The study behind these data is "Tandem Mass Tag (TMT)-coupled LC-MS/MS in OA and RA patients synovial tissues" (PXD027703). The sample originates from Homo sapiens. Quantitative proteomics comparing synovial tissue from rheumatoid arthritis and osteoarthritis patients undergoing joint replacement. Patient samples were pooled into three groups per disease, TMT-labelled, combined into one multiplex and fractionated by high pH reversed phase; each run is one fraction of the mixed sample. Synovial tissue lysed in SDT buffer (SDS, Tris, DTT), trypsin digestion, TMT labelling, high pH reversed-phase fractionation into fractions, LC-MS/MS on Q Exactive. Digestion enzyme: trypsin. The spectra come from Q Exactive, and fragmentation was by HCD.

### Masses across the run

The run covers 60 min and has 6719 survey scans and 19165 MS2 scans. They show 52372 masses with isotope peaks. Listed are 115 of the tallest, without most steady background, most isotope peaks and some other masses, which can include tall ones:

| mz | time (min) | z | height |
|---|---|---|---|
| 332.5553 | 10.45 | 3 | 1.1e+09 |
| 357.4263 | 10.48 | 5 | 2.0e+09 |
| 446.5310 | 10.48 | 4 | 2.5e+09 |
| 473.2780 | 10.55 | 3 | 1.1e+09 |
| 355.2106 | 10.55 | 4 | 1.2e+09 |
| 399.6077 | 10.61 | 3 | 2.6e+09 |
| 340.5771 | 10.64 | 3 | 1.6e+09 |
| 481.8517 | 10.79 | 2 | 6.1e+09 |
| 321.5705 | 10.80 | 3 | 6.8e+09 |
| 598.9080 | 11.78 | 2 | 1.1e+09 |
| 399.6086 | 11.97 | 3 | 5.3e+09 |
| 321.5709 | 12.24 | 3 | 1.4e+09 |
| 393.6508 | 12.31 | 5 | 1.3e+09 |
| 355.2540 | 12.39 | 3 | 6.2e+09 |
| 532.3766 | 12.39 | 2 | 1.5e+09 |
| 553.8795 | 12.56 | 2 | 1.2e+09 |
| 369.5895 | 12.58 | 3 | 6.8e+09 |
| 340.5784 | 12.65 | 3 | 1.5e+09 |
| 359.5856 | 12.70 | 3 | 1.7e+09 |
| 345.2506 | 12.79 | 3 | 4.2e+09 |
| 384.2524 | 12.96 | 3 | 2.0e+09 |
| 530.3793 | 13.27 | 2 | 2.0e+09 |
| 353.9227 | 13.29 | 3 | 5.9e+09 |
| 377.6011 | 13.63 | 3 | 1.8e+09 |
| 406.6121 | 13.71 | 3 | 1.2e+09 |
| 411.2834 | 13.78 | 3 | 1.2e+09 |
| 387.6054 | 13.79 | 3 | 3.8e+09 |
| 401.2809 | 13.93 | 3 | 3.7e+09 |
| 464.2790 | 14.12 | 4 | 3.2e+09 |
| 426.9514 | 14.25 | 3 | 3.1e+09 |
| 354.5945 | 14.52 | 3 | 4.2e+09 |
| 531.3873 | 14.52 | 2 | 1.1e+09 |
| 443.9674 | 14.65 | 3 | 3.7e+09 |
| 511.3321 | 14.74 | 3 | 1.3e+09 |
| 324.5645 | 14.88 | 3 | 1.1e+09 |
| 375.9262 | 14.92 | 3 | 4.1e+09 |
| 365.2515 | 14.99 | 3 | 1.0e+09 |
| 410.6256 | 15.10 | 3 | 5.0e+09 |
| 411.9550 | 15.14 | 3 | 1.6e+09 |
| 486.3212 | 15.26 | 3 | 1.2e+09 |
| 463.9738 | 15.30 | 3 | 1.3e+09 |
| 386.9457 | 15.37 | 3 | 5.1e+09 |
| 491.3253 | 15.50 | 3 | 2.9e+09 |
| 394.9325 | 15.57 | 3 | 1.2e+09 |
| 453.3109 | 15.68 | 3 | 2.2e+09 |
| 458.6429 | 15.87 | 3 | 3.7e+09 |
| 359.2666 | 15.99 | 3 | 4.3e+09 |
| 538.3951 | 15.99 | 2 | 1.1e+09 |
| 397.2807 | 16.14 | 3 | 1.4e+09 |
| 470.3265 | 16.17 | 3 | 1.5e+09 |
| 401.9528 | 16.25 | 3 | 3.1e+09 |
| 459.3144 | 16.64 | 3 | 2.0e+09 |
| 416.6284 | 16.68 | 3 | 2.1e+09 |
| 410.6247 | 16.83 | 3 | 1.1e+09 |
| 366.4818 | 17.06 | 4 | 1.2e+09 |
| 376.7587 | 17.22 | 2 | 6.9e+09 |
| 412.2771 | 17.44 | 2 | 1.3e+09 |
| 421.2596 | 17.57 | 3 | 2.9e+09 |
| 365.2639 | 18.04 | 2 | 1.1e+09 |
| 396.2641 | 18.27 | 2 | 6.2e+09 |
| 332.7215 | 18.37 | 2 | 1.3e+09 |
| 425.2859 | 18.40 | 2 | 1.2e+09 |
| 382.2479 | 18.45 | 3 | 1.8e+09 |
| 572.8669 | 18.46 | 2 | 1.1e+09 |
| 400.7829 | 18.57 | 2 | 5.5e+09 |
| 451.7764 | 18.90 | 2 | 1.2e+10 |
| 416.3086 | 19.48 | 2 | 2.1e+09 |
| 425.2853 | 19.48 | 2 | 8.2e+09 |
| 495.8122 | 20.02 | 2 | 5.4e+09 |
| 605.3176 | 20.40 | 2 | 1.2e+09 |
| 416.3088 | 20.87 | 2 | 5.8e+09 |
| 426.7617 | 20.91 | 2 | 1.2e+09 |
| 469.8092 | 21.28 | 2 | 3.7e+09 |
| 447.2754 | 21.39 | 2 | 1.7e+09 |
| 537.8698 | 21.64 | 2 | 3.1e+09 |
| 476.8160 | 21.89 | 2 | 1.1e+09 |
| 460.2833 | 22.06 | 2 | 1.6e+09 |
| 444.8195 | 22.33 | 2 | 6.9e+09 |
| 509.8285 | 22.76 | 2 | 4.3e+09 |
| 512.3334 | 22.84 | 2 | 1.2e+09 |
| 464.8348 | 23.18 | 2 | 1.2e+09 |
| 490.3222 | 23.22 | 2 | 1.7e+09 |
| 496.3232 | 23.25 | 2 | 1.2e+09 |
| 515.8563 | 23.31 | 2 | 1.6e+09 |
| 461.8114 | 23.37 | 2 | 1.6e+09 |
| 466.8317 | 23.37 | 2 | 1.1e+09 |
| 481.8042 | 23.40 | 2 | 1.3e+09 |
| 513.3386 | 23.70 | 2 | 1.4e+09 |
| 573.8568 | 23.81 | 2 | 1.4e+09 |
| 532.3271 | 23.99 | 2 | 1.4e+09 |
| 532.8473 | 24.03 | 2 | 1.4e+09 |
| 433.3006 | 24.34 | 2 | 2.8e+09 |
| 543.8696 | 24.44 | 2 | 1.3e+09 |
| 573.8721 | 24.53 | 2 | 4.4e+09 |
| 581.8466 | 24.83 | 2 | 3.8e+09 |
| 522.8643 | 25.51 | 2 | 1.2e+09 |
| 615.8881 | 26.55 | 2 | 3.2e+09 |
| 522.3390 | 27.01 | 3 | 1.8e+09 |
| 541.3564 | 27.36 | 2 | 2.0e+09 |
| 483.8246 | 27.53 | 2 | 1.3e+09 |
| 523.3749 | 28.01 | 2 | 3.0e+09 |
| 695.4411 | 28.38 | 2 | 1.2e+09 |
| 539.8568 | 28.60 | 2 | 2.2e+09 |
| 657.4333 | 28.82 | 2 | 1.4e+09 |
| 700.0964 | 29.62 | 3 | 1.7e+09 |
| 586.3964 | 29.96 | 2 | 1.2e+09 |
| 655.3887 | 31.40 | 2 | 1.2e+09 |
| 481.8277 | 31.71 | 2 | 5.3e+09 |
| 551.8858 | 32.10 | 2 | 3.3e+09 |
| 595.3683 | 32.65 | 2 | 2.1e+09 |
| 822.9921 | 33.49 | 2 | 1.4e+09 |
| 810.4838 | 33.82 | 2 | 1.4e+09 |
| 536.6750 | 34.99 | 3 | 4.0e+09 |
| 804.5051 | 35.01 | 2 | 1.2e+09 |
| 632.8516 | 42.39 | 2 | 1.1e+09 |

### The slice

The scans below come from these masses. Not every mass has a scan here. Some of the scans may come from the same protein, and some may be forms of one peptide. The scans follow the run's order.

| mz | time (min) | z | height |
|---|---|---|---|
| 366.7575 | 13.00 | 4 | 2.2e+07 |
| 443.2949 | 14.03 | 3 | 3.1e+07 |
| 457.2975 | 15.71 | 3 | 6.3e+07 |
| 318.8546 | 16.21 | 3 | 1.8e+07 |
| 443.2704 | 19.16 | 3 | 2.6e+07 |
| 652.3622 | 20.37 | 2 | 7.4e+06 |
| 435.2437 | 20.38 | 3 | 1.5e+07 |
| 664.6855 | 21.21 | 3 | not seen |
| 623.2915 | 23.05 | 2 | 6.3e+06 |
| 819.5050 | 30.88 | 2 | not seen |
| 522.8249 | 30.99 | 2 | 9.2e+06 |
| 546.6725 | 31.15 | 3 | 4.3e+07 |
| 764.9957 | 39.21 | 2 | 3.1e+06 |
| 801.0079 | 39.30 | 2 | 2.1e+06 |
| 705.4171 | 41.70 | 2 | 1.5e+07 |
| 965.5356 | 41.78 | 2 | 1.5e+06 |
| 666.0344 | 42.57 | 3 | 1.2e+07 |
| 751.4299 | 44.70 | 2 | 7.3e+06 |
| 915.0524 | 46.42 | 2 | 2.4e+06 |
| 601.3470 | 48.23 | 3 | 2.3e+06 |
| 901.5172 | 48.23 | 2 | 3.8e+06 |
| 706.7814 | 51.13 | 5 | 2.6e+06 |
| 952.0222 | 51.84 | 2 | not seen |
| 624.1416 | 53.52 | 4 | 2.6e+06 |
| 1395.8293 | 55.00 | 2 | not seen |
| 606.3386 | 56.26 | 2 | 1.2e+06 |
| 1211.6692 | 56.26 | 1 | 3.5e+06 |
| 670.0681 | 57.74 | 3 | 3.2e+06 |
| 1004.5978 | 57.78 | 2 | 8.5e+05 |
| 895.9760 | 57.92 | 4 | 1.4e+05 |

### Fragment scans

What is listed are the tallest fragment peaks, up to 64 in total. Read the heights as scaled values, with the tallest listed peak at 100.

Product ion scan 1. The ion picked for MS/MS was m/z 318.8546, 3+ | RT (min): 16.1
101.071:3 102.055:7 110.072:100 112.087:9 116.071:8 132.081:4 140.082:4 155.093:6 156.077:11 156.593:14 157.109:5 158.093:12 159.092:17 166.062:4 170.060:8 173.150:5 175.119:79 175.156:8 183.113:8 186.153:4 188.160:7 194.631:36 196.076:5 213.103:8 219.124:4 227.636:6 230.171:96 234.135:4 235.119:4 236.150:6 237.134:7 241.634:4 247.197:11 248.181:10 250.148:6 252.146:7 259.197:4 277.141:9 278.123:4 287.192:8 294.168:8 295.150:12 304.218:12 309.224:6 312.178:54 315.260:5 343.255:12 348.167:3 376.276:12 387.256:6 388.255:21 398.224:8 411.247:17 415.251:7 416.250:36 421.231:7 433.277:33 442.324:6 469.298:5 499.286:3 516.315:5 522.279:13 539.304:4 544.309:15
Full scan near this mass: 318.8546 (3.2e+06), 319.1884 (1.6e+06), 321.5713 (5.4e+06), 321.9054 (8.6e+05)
Peak assignments: 110.072 imm(H), 112.087 imm(R-NH3), 156.593 y2++, 157.109 y1-H2O+, 158.093 y1-NH3+, 175.119 y1+, 230.171 cleaved tag, 294.168 y2-H2O+, 295.150 y2-NH3+, 312.178 y2+, 387.256 a2+, 398.224 b2-NH3+, 415.251 b2+, 522.279 y5-NH3+, 539.304 y5+
Top candidate: (+229.16)-ANIGGHR with an M+1 precursor (confidence 75%)

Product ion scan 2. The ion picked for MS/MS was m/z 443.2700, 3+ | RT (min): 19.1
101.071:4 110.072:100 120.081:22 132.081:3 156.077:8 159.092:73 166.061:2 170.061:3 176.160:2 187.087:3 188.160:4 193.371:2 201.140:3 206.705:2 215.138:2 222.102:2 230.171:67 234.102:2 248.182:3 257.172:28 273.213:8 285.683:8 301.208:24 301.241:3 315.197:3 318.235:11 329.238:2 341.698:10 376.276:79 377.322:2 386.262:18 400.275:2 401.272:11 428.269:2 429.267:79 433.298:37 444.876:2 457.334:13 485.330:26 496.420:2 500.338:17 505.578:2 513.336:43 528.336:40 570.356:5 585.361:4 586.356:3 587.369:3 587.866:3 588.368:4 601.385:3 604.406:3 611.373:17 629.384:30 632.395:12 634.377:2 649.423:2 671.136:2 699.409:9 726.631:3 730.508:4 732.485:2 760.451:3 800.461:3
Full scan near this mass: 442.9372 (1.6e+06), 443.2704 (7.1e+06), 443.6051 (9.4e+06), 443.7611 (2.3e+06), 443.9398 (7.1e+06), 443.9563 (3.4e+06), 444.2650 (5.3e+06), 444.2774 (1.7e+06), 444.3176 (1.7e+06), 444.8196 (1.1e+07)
Peak assignments: 101.071 imm(Q), 110.072 imm(H), 159.092 imm(W), 230.171 cleaved tag, 257.172 y2++, 273.213 a1+, 301.208 b1+, 341.698 y3-NH3++, 376.276 y1+, 401.272 a2+, 429.267 b2+, 500.338 a3+, 513.336 y2+, 528.336 b3+, 601.385 a4+, 611.373 b4-H2O+, 629.384 b4+, 699.409 y3+, 800.461 y4+
Top candidate: (+229.16)-AQVTWHK(+229.16) (confidence 99%)

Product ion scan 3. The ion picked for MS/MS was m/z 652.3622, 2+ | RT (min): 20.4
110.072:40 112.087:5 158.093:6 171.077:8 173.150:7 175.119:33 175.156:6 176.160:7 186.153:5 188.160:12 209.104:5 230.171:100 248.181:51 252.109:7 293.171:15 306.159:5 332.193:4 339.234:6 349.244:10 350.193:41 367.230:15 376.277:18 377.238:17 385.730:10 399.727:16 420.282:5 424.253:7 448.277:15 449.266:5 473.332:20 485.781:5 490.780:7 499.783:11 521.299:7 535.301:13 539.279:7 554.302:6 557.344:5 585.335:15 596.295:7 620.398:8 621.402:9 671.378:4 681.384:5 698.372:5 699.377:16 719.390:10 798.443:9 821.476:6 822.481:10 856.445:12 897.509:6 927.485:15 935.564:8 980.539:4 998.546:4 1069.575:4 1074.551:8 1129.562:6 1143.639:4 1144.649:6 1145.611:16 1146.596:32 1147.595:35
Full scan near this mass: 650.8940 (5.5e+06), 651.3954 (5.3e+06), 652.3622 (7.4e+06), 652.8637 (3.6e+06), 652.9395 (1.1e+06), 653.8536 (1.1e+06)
Peak assignments: 110.072 imm(H), 112.087 imm(R-NH3), 158.093 y1-NH3+, 175.119 y1+, 230.171 cleaved tag, 306.159 y2+, 349.244 a1+, 350.193 b4++, 377.238 b1+, 399.727 b5++, 420.282 a2+, 448.277 b2+, 449.266 b6++, 490.780 b7-H2O++, 499.783 b7++, 557.344 a3+, 585.335 b3+, 671.378 a4+, 699.377 b4+, 719.390 y6+, 798.443 b5+, 856.445 y7+, 897.509 b6+, 927.485 y8+, 980.539 b7-H2O+
Top candidate: (+229.16)-FAHNVVTMR (confidence 99%)

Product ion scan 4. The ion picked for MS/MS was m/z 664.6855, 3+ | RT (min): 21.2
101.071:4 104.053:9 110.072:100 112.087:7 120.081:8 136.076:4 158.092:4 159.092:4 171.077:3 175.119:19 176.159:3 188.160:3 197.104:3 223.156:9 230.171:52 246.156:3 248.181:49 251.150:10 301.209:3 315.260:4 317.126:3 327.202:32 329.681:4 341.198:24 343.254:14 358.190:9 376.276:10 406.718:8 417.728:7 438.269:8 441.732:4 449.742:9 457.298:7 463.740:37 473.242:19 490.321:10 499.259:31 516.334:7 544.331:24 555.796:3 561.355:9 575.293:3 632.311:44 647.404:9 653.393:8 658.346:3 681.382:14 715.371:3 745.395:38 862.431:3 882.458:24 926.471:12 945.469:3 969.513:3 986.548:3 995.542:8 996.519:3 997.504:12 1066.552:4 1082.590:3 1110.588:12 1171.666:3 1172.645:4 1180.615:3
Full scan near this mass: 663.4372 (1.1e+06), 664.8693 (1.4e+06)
Peak assignments: 101.071 imm(Q), 104.053 imm(M), 110.072 imm(H), 112.087 imm(R-NH3), 158.092 y1-NH3+, 175.119 y1+, 223.156 LH-CO internal, 230.171 cleaved tag, 251.150 LH internal, 315.260 a1+, 317.126 MNA internal, 341.198 b4++, 343.254 b1+, 406.718 b5++, 441.732 y8++, 457.298 b2+, 463.740 b6++, 499.259 b7++, 516.334 a3+, 544.331 b3+, 555.796 b8++, 575.293 y5+, 632.311 y6+, 653.393 a4+, 681.382 b4+, 745.395 y7+, 882.458 y8+, 926.471 b6+, 969.513 a7+, 995.542 y9+, 996.519 p++, 997.504 b7+, 1110.588 b8+, 1180.615 y11+
Top candidate: (+229.16)-LNSHMNALHLGSQANR (confidence 99%)

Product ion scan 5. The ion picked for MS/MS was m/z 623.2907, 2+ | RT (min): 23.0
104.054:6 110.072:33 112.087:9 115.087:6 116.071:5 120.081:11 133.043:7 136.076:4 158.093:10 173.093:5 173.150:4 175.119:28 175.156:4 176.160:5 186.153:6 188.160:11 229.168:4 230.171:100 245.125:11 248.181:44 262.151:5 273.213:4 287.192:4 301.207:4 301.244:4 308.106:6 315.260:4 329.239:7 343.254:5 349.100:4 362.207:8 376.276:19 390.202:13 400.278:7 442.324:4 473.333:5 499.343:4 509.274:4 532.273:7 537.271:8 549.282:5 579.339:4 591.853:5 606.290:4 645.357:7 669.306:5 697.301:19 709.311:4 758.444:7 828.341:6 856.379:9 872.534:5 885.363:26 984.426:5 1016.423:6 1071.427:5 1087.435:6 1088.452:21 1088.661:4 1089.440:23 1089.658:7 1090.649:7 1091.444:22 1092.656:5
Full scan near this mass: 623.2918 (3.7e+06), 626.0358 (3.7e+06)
Peak assignments: 104.054 imm(M), 112.087 imm(R-NH3), 120.081 imm(F), 133.043 imm(C(cam)), 158.093 y1-NH3+, 175.119 y1+, 230.171 cleaved tag, 245.125 y2-NH3+, 262.151 y2+, 349.100 C(+57.02)MG internal, 362.207 a1+, 390.202 b1+, 509.274 a2+, 537.271 b2+, 549.282 y5+, 669.306 a3+, 697.301 b3+, 709.311 y6+, 828.341 b4+, 856.379 y7+, 885.363 b5+, 984.426 b6+
Top candidate: (+229.16)-C(+57.02)FC(+57.02)MGVSR (confidence 99%)

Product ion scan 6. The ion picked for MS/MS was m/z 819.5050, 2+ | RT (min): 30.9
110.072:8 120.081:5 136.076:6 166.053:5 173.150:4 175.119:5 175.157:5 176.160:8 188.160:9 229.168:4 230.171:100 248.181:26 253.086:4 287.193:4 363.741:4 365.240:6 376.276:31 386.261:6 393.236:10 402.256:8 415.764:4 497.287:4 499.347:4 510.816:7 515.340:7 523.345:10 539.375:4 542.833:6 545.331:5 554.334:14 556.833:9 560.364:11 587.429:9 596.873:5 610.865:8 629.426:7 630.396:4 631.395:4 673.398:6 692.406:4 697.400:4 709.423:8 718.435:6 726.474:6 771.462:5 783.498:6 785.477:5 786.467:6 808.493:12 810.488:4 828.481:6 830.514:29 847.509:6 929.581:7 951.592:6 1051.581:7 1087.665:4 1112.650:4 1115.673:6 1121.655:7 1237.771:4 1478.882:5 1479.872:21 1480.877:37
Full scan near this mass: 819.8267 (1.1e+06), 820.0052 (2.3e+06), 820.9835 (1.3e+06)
Peak assignments: 120.081 imm(F), 230.171 cleaved tag, 376.276 y1+, 415.764 b4++, 523.345 y2+, 587.429 b1+, 709.423 y3+, 808.493 y4+, 830.514 b4+, 929.581 b5+, 1051.581 y7+, 1087.665 a6+, 1115.673 b6+
Top candidate: (+229.16)-K(+229.16)GADVWFK(+229.16) (confidence 99%)

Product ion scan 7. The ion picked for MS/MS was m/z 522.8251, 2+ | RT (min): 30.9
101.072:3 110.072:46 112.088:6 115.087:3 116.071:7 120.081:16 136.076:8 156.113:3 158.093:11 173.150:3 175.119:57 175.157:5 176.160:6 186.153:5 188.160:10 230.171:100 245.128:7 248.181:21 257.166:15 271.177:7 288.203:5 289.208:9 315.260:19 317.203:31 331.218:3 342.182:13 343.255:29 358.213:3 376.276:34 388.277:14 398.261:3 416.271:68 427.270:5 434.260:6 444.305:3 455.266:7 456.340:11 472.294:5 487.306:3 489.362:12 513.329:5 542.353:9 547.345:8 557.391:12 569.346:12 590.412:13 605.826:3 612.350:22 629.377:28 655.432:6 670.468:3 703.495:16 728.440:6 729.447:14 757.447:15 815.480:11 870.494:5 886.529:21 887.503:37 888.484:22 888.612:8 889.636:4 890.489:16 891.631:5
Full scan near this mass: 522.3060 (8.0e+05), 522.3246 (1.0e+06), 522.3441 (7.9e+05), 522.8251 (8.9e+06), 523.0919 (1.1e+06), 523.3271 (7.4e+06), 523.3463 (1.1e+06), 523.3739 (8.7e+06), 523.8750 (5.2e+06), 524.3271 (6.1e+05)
Peak assignments: 112.088 imm(R-NH3), 120.081 imm(F), 158.093 y1-NH3+, 175.119 y1+, 230.171 cleaved tag, 271.177 y2-NH3+, 288.203 y2+, 289.208 a1+, 317.203 b1+, 342.182 PPF internal, 358.213 PFL internal, 388.277 a2+, 398.261 b2-H2O+, 416.271 b2+, 455.266 PPFL internal, 513.329 b3+, 612.350 y5-NH3+, 629.377 y5+, 728.440 y6+, 729.447 a5+, 757.447 b5+
Top candidate: (+229.16)-SVPPFLR (confidence 90%)

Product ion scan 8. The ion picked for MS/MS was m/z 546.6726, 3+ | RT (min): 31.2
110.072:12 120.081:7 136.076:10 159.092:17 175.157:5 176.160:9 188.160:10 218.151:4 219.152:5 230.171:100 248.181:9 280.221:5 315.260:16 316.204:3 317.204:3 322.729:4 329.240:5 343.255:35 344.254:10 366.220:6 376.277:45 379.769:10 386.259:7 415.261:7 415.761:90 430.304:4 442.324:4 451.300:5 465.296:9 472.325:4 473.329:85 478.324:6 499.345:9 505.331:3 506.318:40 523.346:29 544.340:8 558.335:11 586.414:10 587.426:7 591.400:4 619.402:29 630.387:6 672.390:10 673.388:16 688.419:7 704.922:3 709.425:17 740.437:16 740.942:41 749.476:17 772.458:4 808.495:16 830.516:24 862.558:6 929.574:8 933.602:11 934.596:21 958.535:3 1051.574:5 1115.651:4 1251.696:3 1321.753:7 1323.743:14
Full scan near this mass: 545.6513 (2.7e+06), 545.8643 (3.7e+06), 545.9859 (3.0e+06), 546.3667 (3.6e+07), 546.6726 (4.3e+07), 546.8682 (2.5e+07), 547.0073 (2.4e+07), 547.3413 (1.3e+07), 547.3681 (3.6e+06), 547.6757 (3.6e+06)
Same neutral mass as scan 6, at another charge and at about the same time. The peaks in common include scan 6's b1+, b4+, b4++, y1+, y2+, y3+, y4+ and y7+.
Peak assignments: 120.081 imm(F), 159.092 imm(W), 230.171 cleaved tag, 322.729 b2++, 376.277 y1+, 415.761 b4++, 465.296 b5++, 505.331 y2-H2O+, 506.318 y2-NH3+, 523.346 y2+, 558.335 b6++, 587.426 b1+, 709.425 y3+, 808.495 y4+, 830.516 b4+, 1051.574 y7+
Top candidate: (+229.16)-K(+229.16)GADVWFK(+229.16) (confidence 99%)

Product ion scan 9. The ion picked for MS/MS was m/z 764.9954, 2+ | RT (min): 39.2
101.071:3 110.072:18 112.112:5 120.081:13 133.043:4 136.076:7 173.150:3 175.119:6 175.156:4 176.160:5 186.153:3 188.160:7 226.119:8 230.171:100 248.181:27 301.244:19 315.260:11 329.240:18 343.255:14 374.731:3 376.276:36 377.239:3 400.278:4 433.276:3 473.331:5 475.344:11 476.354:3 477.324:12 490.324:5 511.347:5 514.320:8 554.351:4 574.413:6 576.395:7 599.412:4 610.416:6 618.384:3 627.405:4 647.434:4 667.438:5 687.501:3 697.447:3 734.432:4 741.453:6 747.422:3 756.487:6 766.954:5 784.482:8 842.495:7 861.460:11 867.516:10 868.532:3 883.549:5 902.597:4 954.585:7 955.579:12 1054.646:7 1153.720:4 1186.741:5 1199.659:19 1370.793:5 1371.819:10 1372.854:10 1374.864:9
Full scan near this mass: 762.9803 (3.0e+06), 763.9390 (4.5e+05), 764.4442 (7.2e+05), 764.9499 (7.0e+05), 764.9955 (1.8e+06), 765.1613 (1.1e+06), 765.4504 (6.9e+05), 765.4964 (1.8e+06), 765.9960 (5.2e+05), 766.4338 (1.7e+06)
Peak assignments: 230.171 cleaved tag, 315.260 a1+, 343.255 b1+, 376.276 y1+, 400.278 b2+, 475.344 y2+, 514.320 b3+, 574.413 y3+, 599.412 a4+, 627.405 b4+, 687.501 y4+, 741.453 b5+, 756.487 p-NH3++, 842.495 b6+, 902.597 y6+, 955.579 b7+, 1054.646 b8+, 1153.720 b9+, 1186.741 y9+
Top candidate: (+229.16)-IGNLNTLVVK(+229.16) (confidence 99%)

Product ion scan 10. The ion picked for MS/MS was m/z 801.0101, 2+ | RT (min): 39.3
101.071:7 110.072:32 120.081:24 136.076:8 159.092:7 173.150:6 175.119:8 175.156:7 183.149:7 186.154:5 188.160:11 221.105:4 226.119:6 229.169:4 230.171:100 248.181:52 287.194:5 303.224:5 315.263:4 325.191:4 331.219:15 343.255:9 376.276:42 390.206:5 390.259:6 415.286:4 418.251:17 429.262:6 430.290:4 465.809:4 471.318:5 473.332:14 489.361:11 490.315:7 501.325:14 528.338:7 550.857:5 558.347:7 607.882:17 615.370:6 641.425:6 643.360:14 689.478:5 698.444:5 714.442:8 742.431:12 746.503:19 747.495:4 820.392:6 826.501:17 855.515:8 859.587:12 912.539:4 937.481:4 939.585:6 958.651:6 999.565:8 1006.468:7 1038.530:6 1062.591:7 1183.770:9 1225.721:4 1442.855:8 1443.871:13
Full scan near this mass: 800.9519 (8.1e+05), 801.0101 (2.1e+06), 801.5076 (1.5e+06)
Peak assignments: 101.071 imm(Q), 230.171 cleaved tag, 303.224 a1+, 331.219 b1+, 376.276 y1+, 390.259 a2+, 418.251 b2+, 430.290 y6++, 471.318 y7-NH3++, 489.361 y2+, 615.370 a4+, 643.360 b4+, 689.478 y4+, 742.431 b5+, 746.503 y5+, 855.515 b6+, 859.587 y6+, 912.539 b7+, 958.651 y7+, 999.565 b8+, 1183.770 y9+
Top candidate: (+229.16)-TSPQVLGSILK(+229.16) (confidence 99%)
Apparently also in the isolation window: (+229.16)-QAVLGAGLPISTPC(+57.02)TTINK(+229.16) (3+), giving 528.338 b3+, 698.444 b5+, 826.501 b7+, 939.585 b8+

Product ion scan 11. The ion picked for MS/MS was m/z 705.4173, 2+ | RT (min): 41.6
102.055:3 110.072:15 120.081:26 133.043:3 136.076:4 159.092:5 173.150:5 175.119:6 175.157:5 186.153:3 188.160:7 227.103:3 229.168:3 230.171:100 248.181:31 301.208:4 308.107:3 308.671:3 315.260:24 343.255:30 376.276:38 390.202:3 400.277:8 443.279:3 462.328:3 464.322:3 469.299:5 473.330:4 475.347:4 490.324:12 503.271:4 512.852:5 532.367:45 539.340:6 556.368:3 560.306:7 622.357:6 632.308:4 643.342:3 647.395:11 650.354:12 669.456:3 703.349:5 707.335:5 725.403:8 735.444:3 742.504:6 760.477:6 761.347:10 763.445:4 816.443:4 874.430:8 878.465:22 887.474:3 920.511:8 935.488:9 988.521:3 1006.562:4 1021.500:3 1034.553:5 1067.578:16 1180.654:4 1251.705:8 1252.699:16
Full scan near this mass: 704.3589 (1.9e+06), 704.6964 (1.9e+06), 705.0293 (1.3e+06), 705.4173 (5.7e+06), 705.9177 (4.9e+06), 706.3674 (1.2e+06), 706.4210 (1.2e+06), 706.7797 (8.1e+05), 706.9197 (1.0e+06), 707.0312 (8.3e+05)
Peak assignments: 120.081 imm(F), 133.043 imm(C(cam)), 230.171 cleaved tag, 308.107 FC(+57.02) internal, 315.260 a1+, 343.255 b1+, 376.276 y1+, 462.328 a2+, 475.347 y2+, 490.324 b2+, 532.367 y3+, 622.357 a3+, 647.395 y4+, 650.354 b3+, 735.444 a4+, 760.477 y5+, 763.445 b4+, 878.465 b5+, 920.511 y6+, 935.488 b6+, 1006.562 a7+, 1034.553 b7+, 1067.578 y7+
Top candidate: (+229.16)-IFC(+57.02)LDGVK(+229.16) (confidence 99%)
Apparently also in the isolation window: (+229.16)-AVC(+57.02)M(+15.99)LSNTTAIAEAWAR (3+), giving 175.119 y1+, 400.277 b2+, 503.271 y4+, 560.306 b3+, 703.349 y6+, 816.443 y7+, 887.474 y8+, 988.521 y9+, 1021.500 b7+

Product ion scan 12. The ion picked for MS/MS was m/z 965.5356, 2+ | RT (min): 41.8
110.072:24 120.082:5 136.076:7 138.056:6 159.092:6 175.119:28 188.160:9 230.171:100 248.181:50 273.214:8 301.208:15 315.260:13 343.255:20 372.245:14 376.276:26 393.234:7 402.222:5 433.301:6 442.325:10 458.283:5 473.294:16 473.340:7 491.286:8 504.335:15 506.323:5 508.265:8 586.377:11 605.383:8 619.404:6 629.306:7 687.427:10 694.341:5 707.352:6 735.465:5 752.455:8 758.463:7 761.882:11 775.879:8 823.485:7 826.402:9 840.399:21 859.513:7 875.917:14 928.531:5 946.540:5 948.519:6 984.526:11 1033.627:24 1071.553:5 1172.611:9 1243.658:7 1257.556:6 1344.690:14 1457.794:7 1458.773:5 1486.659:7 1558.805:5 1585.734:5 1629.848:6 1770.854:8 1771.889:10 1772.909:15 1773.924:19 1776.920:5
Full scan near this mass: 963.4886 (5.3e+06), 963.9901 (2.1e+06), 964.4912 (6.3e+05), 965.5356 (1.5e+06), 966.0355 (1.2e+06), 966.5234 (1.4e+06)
Peak assignments: 159.092 imm(W), 175.119 y1+, 230.171 cleaved tag, 273.214 a1+, 301.208 b1+, 372.245 b2+, 473.294 b3+, 586.377 b4+, 629.306 y5-NH3+, 687.427 b5+, 758.463 b6+, 859.513 b7+, 928.531 b8-H2O+, 946.540 b8+, 984.526 y9+, 1071.553 y10+, 1172.611 y11+, 1243.658 y12+, 1344.690 y13+, 1457.794 y14+, 1558.805 y15+, 1629.848 y16+
Top candidate: (+229.16)-AATITATSPGALWGLDR (confidence 99%)

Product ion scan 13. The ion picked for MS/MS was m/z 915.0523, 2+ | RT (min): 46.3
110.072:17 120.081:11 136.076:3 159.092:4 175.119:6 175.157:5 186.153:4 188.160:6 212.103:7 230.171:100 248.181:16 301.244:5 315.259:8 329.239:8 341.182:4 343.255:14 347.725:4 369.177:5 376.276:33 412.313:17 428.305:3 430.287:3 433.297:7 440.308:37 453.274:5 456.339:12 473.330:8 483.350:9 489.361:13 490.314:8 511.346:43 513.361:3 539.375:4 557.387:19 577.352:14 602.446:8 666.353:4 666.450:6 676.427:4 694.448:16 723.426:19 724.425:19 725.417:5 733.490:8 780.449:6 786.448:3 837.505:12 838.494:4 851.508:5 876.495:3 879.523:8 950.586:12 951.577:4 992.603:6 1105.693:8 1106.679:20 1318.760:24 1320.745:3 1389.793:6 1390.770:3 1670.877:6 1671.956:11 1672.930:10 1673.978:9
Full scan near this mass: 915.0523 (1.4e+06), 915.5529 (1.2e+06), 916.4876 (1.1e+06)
Peak assignments: 120.081 imm(F), 230.171 cleaved tag, 369.177 PDGV internal, 376.276 y1+, 412.313 a2+, 433.297 y2+, 440.308 b2+, 483.350 a3+, 490.314 y3+, 511.346 b3+, 577.352 y4+, 723.426 b5+, 724.425 y5+, 780.449 b6+, 837.505 y6+, 879.523 b7+, 950.586 y7+, 992.603 b8+, 1105.693 b9+, 1106.679 y9+, 1318.760 y11+, 1389.793 y12+
Top candidate: (+229.16)-PLAPDGVLLFSGGK(+229.16) (confidence 99%)

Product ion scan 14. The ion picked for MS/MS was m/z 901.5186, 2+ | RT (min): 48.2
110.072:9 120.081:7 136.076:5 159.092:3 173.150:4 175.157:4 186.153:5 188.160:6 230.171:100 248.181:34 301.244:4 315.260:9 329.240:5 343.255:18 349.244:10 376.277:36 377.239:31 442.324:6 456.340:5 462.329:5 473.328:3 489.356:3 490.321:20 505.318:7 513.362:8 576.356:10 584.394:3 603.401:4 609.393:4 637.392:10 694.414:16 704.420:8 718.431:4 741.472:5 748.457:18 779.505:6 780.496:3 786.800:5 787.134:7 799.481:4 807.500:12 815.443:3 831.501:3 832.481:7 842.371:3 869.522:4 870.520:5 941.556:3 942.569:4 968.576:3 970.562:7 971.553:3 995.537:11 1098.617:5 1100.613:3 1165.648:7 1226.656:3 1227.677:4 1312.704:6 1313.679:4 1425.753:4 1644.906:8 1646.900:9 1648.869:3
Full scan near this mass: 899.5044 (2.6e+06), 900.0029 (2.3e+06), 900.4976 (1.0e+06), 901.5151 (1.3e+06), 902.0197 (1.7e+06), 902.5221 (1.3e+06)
Peak assignments: 120.081 imm(F), 136.076 imm(Y), 230.171 cleaved tag, 349.244 a1+, 376.277 y1+, 377.239 b1+, 462.329 a2+, 490.321 b2+, 505.318 y2+, 576.356 y3+, 609.393 a3+, 637.392 b3+, 694.414 b4+, 704.420 y4+, 779.505 a5+, 807.500 b5+, 815.443 y5-NH3+, 832.481 y5+, 942.569 a6+, 970.562 b6+, 995.537 y6+, 1098.617 b7+, 1165.648 y8+, 1312.704 y9+
Top candidate: (+229.16)-FLFGIYQQAEK(+229.16) (confidence 99%)

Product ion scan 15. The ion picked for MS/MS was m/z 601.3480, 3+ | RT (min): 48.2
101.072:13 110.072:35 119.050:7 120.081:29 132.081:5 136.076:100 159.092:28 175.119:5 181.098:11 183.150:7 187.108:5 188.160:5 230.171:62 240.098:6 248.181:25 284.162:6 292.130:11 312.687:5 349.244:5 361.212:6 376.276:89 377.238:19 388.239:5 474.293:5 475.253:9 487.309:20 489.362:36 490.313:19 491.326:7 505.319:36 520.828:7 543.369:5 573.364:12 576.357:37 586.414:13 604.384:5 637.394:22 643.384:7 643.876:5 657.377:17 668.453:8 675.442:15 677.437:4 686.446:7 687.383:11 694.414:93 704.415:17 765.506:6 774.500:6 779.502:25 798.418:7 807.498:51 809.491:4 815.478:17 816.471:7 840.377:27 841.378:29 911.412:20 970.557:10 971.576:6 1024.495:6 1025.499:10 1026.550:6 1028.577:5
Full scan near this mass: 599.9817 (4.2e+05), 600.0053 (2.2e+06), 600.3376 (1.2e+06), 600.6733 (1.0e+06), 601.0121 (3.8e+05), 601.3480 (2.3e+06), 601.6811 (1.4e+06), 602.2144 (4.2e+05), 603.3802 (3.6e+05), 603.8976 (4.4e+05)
Same neutral mass as scan 14, in a different charge state and at about the same time. Shared peaks include that scan's b3+, b4+, b5+, b6+, y1+, y2+, y3+ and y4+.
Peak assignments: 101.072 imm(Q), 120.081 imm(F), 136.076 imm(Y), 230.171 cleaved tag, 292.130 YQ internal, 349.244 a1+, 376.276 y1+, 377.238 b1+, 487.309 y2-H2O+, 505.319 y2+, 576.357 y3+, 637.394 b3+, 687.383 y4-NH3+, 694.414 b4+, 704.415 y4+, 779.502 a5+, 807.498 b5+, 970.557 b6+
Top candidate: (+229.16)-FLFGIYQQAEK(+229.16) (confidence 99%)
Apparently also in the isolation window: (+229.16)-MNYSDAIVWLK(+229.16) (3+), giving 475.253 b2+, 489.362 y2+, 675.442 y3+, 840.377 b5+, 911.412 b6+, 1024.495 b7+

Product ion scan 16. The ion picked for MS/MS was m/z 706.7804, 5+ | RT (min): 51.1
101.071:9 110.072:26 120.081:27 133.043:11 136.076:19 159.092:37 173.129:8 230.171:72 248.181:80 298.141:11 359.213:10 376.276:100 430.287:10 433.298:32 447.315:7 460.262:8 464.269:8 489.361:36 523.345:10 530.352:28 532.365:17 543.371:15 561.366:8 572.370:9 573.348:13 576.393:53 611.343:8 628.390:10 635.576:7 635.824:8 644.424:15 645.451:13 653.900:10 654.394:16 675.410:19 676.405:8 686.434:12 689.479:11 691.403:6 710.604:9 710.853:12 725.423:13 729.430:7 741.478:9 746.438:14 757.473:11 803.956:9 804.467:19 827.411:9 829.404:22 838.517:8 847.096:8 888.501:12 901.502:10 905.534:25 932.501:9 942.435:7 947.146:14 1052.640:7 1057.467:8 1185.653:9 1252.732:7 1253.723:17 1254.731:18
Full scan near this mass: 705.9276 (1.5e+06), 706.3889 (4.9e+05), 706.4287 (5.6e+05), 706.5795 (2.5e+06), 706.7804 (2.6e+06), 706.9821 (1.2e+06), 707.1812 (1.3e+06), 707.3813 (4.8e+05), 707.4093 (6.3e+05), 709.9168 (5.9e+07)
Peak assignments: 101.071 imm(Q), 133.043 imm(C(cam)), 136.076 imm(Y), 159.092 imm(W), 230.171 cleaved tag, 376.276 y1+, 430.287 b2+, 433.298 y2+, 530.352 y3+, 543.371 b3+, 572.370 y6++, 644.424 b4+, 653.900 y7++, 803.956 y9++, 932.501 b6+
Top candidate: (+229.16)-VTITC(+57.02)QASQDISNYLNWYQQK(+229.16)PGK(+229.16) (confidence 90%)
Apparently also in the isolation window: (+229.16)-ETLLAMFK(+229.16) (2+), giving 460.262 b2+, 523.345 y2+, 573.348 b3+, 686.434 b4+, 725.423 y4+, 757.473 b5+, 1052.640 y7+

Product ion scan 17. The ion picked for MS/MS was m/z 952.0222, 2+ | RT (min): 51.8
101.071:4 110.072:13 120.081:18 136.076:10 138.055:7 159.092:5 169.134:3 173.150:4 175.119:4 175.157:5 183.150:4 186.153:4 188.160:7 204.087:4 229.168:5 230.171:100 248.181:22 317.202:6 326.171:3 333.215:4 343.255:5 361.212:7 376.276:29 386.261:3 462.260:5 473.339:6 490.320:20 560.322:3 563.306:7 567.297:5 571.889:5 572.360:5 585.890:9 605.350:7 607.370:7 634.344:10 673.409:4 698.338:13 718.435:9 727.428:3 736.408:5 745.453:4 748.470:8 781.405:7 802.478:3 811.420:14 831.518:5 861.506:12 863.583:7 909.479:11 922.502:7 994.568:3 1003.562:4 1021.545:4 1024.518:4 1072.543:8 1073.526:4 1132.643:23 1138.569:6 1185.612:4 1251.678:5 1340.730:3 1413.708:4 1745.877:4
Peak assignments: 101.071 imm(Q), 120.081 imm(F), 136.076 imm(Y), 230.171 cleaved tag, 333.215 a1+, 361.212 b1+, 376.276 y1+, 462.260 b2+, 490.320 y2+, 563.306 b3+, 605.350 y3+, 634.344 b4+, 718.435 y4+, 781.405 b5+, 831.518 y5+, 909.479 b6+, 994.568 y6+, 1072.543 b7+, 1185.612 b8+, 1251.678 y8-H2O+, 1340.730 y9+, 1413.708 b10+
Top candidate: (+229.16)-MTTAFQYIIDNK(+229.16) (confidence 99%)

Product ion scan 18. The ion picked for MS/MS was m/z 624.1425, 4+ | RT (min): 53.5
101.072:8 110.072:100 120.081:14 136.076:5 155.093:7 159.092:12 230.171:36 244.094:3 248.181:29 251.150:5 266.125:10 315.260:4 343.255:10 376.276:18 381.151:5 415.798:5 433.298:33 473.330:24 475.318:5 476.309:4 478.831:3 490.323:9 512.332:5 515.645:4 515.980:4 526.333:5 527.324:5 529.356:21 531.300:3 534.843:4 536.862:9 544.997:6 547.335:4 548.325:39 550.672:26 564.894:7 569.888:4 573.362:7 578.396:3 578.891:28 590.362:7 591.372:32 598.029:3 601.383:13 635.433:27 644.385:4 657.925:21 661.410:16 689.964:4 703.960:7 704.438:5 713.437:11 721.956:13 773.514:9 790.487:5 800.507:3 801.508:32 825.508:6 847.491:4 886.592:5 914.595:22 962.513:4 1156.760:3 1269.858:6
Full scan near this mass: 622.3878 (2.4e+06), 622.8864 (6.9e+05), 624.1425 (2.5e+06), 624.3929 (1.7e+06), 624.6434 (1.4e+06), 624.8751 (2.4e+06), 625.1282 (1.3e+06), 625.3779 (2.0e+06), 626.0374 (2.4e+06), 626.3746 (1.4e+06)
Peak assignments: 101.072 imm(Q), 110.072 imm(H), 120.081 imm(F), 230.171 cleaved tag, 251.150 LH internal, 266.125 HQ internal, 315.260 a1+, 343.255 b1+, 376.276 y1+, 415.798 y3++, 473.330 y2+, 490.323 b2+, 526.333 b7++, 527.324 y9+++, 536.862 y5++, 573.362 b3-H2O+, 590.362 b8++, 591.372 b3+, 601.383 y6++, 657.925 y7++, 713.437 y8-NH3++, 721.956 y8++, 773.514 a5+, 790.487 y9++, 801.508 b5+, 914.595 b6+
Top candidate: (+229.16)-IFTPLLHQIELEK(+229.16)PK(+229.16) (confidence 99%)

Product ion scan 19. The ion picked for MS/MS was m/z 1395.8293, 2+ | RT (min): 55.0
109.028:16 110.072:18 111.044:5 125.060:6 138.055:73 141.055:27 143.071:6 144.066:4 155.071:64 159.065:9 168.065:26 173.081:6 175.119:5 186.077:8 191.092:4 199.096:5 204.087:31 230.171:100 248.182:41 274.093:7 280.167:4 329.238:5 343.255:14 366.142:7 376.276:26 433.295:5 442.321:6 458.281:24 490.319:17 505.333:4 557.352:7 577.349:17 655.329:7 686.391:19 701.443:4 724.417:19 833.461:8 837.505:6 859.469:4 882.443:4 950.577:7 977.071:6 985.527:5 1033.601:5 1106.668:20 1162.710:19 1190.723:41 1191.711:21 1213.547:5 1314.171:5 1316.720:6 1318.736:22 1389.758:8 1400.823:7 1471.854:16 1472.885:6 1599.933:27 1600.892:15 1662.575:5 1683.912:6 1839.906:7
Peak assignments: 230.171 cleaved tag, 343.255 b1+, 376.276 y1+, 433.295 y2+, 458.281 b2+, 490.319 y3+, 557.352 b3+, 577.349 y4+, 686.391 b4+, 724.417 y5+, 833.461 b5+, 837.505 y6+, 950.577 y7+, 977.071 b14++, 1033.601 b15++, 1106.668 y9+, 1190.723 b6+, 1318.736 y11+, 1599.933 y14+
Top candidate: (+229.16)-LDVEFK(+229.16)PLAPDGVLLFSGGK(+229.16) with an M+1 precursor (confidence 99%)

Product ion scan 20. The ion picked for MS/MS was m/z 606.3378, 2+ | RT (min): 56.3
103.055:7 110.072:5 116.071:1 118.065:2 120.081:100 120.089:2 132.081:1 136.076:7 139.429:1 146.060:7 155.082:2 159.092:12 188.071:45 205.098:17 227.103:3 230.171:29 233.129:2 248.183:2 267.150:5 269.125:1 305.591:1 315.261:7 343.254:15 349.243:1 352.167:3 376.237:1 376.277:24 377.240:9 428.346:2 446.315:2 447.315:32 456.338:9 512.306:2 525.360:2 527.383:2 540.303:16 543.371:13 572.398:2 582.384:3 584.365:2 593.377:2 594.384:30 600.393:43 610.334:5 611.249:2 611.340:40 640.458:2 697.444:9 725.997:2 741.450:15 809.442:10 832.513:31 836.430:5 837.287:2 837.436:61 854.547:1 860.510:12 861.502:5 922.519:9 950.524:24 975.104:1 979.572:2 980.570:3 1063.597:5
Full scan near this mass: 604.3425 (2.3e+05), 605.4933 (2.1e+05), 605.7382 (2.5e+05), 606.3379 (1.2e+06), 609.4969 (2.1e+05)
Peak assignments: 120.081 imm(F), 136.076 imm(Y), 159.092 imm(W), 205.098 y1+, 230.171 cleaved tag, 315.261 a1+, 343.254 b1+, 352.167 y2+, 428.346 a2+, 456.338 b2+, 525.360 b3-H2O+, 543.371 b3+, 572.398 a4+, 582.384 b4-H2O+, 600.393 b4+, 697.444 b5+, 832.513 a6+, 860.510 b6+
Top candidate: (+229.16)-LLSGPYFW (confidence 99%)

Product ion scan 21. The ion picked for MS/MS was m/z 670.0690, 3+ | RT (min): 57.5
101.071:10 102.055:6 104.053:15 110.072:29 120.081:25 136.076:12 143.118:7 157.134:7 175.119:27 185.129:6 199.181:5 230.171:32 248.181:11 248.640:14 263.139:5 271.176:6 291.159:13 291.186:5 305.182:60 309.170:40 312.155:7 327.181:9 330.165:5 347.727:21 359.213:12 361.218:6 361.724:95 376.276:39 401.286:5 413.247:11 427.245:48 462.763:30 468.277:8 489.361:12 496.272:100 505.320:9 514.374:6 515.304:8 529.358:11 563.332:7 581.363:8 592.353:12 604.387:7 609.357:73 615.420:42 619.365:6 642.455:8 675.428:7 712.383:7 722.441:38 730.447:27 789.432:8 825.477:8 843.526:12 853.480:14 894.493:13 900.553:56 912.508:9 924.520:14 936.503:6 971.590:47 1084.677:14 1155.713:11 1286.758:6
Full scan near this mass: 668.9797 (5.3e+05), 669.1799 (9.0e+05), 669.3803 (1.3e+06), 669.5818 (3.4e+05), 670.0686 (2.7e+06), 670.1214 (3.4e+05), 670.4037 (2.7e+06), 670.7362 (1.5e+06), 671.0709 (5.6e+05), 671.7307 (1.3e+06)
Peak assignments: 102.055 imm(E), 104.053 imm(M), 110.072 imm(H), 157.134 AL-CO internal, 175.119 y1+, 185.129 AL internal, 230.171 cleaved tag, 248.640 b2++, 271.176 y2-NH3+, 305.182 b3++, 312.155 IDT-H2O internal, 330.165 IDT internal, 359.213 b1+, 361.724 b4++, 401.286 y3+, 427.245 b5++, 462.763 b6++, 468.277 a2+, 496.272 b2+, 514.374 y4+, 581.363 a3+, 609.357 b3+, 615.420 y5+, 722.441 b4+, 730.447 y6+, 843.526 y7+, 853.480 b5+, 900.553 y8+, 924.520 b6+, 971.590 y9+, 1084.677 y10+, 1155.713 y11+, 1286.758 y12+
Top candidate: (+229.16)-EHLLMALAGIDTLLIR (confidence 99%)

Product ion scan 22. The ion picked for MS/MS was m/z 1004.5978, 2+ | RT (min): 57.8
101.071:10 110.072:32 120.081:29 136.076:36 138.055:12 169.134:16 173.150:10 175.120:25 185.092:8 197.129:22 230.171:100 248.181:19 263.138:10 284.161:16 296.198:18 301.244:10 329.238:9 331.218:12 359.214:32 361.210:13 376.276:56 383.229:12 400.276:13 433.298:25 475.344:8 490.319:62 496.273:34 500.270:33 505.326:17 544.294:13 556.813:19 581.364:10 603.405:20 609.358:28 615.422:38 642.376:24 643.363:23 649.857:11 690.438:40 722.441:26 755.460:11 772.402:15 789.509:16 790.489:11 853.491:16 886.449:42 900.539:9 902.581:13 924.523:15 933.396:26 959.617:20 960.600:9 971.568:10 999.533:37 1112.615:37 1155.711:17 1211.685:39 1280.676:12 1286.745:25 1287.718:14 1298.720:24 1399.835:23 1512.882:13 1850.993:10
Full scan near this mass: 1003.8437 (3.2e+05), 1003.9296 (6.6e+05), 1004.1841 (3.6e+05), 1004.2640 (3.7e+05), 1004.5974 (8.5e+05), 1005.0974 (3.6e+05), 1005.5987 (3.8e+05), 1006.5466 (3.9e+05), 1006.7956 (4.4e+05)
The same neutral mass as scan 21, at another charge and at about the same time. Recurring here: scan 21's b3+, b4+, b5+, b6+, y1+, y5+, y11+ and y12+.
Peak assignments: 110.072 imm(H), 175.120 y1+, 230.171 cleaved tag, 331.218 a1+, 359.214 b1+, 496.273 b2+, 581.364 a3+, 609.358 b3+, 615.422 y5+, 722.441 b4+, 853.491 b5+, 924.523 b6+, 1155.711 y11+, 1286.745 y12+, 1399.835 y13+
Top candidate: (+229.16)-EHLLMALAGIDTLLIR (confidence 99%)

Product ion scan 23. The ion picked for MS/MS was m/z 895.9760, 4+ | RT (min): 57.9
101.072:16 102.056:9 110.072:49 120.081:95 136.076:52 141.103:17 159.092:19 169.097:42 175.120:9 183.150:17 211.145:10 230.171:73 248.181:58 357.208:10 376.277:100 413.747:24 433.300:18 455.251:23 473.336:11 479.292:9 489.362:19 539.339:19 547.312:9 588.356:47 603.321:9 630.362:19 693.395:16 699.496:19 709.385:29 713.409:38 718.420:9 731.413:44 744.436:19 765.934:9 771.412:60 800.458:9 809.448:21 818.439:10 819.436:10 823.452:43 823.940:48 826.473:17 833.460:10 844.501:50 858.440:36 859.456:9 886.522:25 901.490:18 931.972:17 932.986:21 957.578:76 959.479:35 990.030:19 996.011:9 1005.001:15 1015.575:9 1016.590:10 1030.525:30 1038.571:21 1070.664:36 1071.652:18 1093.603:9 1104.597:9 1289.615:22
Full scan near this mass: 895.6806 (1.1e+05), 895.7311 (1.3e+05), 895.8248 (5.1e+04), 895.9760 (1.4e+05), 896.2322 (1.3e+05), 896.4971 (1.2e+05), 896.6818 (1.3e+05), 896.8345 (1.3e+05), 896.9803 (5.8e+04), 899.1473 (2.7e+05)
Peak assignments: 101.072 imm(Q), 120.081 imm(F), 136.076 imm(Y), 175.120 y1+, 230.171 cleaved tag, 603.321 y6+, 630.362 b4+, 713.409 b5-H2O+, 731.413 b5+, 771.412 y8+, 826.473 b6-H2O+, 844.501 b6+, 858.440 y9+, 957.578 b7+, 959.479 y10+, 1030.525 y11+, 1070.664 b8+, 1289.615 y13+
Top candidate: (+229.16)-TDIATLLIPAITTADAGFYLC(+57.02)VATSPAGTAQAR with an M+1 precursor (confidence 90%)

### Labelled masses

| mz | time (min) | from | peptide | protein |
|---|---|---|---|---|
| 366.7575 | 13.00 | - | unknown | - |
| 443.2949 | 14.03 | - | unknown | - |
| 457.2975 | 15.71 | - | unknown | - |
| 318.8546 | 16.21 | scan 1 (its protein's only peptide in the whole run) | (+229.16)-ANIGGHR with an M+1 precursor (uncertain) | RBM6, if the peptide is right (rests on one peptide) |
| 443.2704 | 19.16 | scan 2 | (+229.16)-AQVTWHK(+229.16) | HSPG2 |
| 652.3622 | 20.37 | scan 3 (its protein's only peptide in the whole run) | (+229.16)-FAHNVVTMR | ITIH3 (rests on one peptide) |
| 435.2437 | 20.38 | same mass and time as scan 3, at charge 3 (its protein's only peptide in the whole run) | (+229.16)-FAHNVVTMR | ITIH3 (rests on one peptide) |
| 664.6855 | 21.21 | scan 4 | (+229.16)-LNSHMNALHLGSQANR | G6PD |
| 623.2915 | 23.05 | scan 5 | (+229.16)-C(+57.02)FC(+57.02)MGVSR | HSPG2 |
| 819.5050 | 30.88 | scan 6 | (+229.16)-K(+229.16)GADVWFK(+229.16) | S100A8 |
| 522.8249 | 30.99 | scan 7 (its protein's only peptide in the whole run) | (+229.16)-SVPPFLR | CHI3L1 (rests on one peptide) |
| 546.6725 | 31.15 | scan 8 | (+229.16)-K(+229.16)GADVWFK(+229.16) | S100A8 |
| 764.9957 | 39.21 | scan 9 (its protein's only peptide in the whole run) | (+229.16)-IGNLNTLVVK(+229.16) | HNRNPC (or a close relative) (rests on one peptide) |
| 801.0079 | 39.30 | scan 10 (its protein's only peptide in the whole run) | (+229.16)-TSPQVLGSILK(+229.16) | NUFIP2 (rests on one peptide) |
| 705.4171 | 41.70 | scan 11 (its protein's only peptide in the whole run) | (+229.16)-IFC(+57.02)LDGVK(+229.16) | NNMT (rests on one peptide) |
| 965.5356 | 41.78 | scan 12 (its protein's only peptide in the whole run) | (+229.16)-AATITATSPGALWGLDR | PRKAR2B (rests on one peptide) |
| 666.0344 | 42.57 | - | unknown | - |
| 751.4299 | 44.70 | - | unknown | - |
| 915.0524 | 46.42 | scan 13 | (+229.16)-PLAPDGVLLFSGGK(+229.16) | HSPG2 |
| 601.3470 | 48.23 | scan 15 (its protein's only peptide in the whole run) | (+229.16)-FLFGIYQQAEK(+229.16) | ACP2 (rests on one peptide) |
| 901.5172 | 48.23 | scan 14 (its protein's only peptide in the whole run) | (+229.16)-FLFGIYQQAEK(+229.16) | ACP2 (rests on one peptide) |
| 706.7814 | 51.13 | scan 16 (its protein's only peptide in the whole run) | (+229.16)-VTITC(+57.02)QASQDISNYLNWYQQK(+229.16)PGK(+229.16) | IGKV1-33 (rests on one peptide) |
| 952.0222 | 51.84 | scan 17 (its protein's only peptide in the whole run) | (+229.16)-MTTAFQYIIDNK(+229.16) | CTSS (rests on one peptide) |
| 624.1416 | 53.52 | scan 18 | (+229.16)-IFTPLLHQIELEK(+229.16)PK(+229.16) | G6PD |
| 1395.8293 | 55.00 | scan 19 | (+229.16)-LDVEFK(+229.16)PLAPDGVLLFSGGK(+229.16) with an M+1 precursor | HSPG2 |
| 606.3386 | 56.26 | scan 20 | (+229.16)-LLSGPYFW | HSPG2 |
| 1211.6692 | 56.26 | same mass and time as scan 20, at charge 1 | (+229.16)-LLSGPYFW | HSPG2 |
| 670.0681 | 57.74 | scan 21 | (+229.16)-EHLLMALAGIDTLLIR | HSPG2 |
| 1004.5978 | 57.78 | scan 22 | (+229.16)-EHLLMALAGIDTLLIR | HSPG2 |
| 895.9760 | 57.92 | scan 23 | (+229.16)-TDIATLLIPAITTADAGFYLC(+57.02)VATSPAGTAQAR with an M+1 precursor | HSPG2 |

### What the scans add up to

- Scans 2, 5, 13, 19, 20, 21, 22 and 23: 7 peptides of Basement membrane-specific heparan sulfate proteoglycan core protein (HSPG2, P98160). These scans cover residues 924-931, 984-991, 1075-1090, 2005-2037, 2181-2187 and 3953-3972 of its 4391 residues.
- Scans 4 and 18: 2 peptides of Glucose-6-phosphate 1-dehydrogenase (G6PD, P11413). These scans cover residues 121-136 and 464-478 of its 515 residues.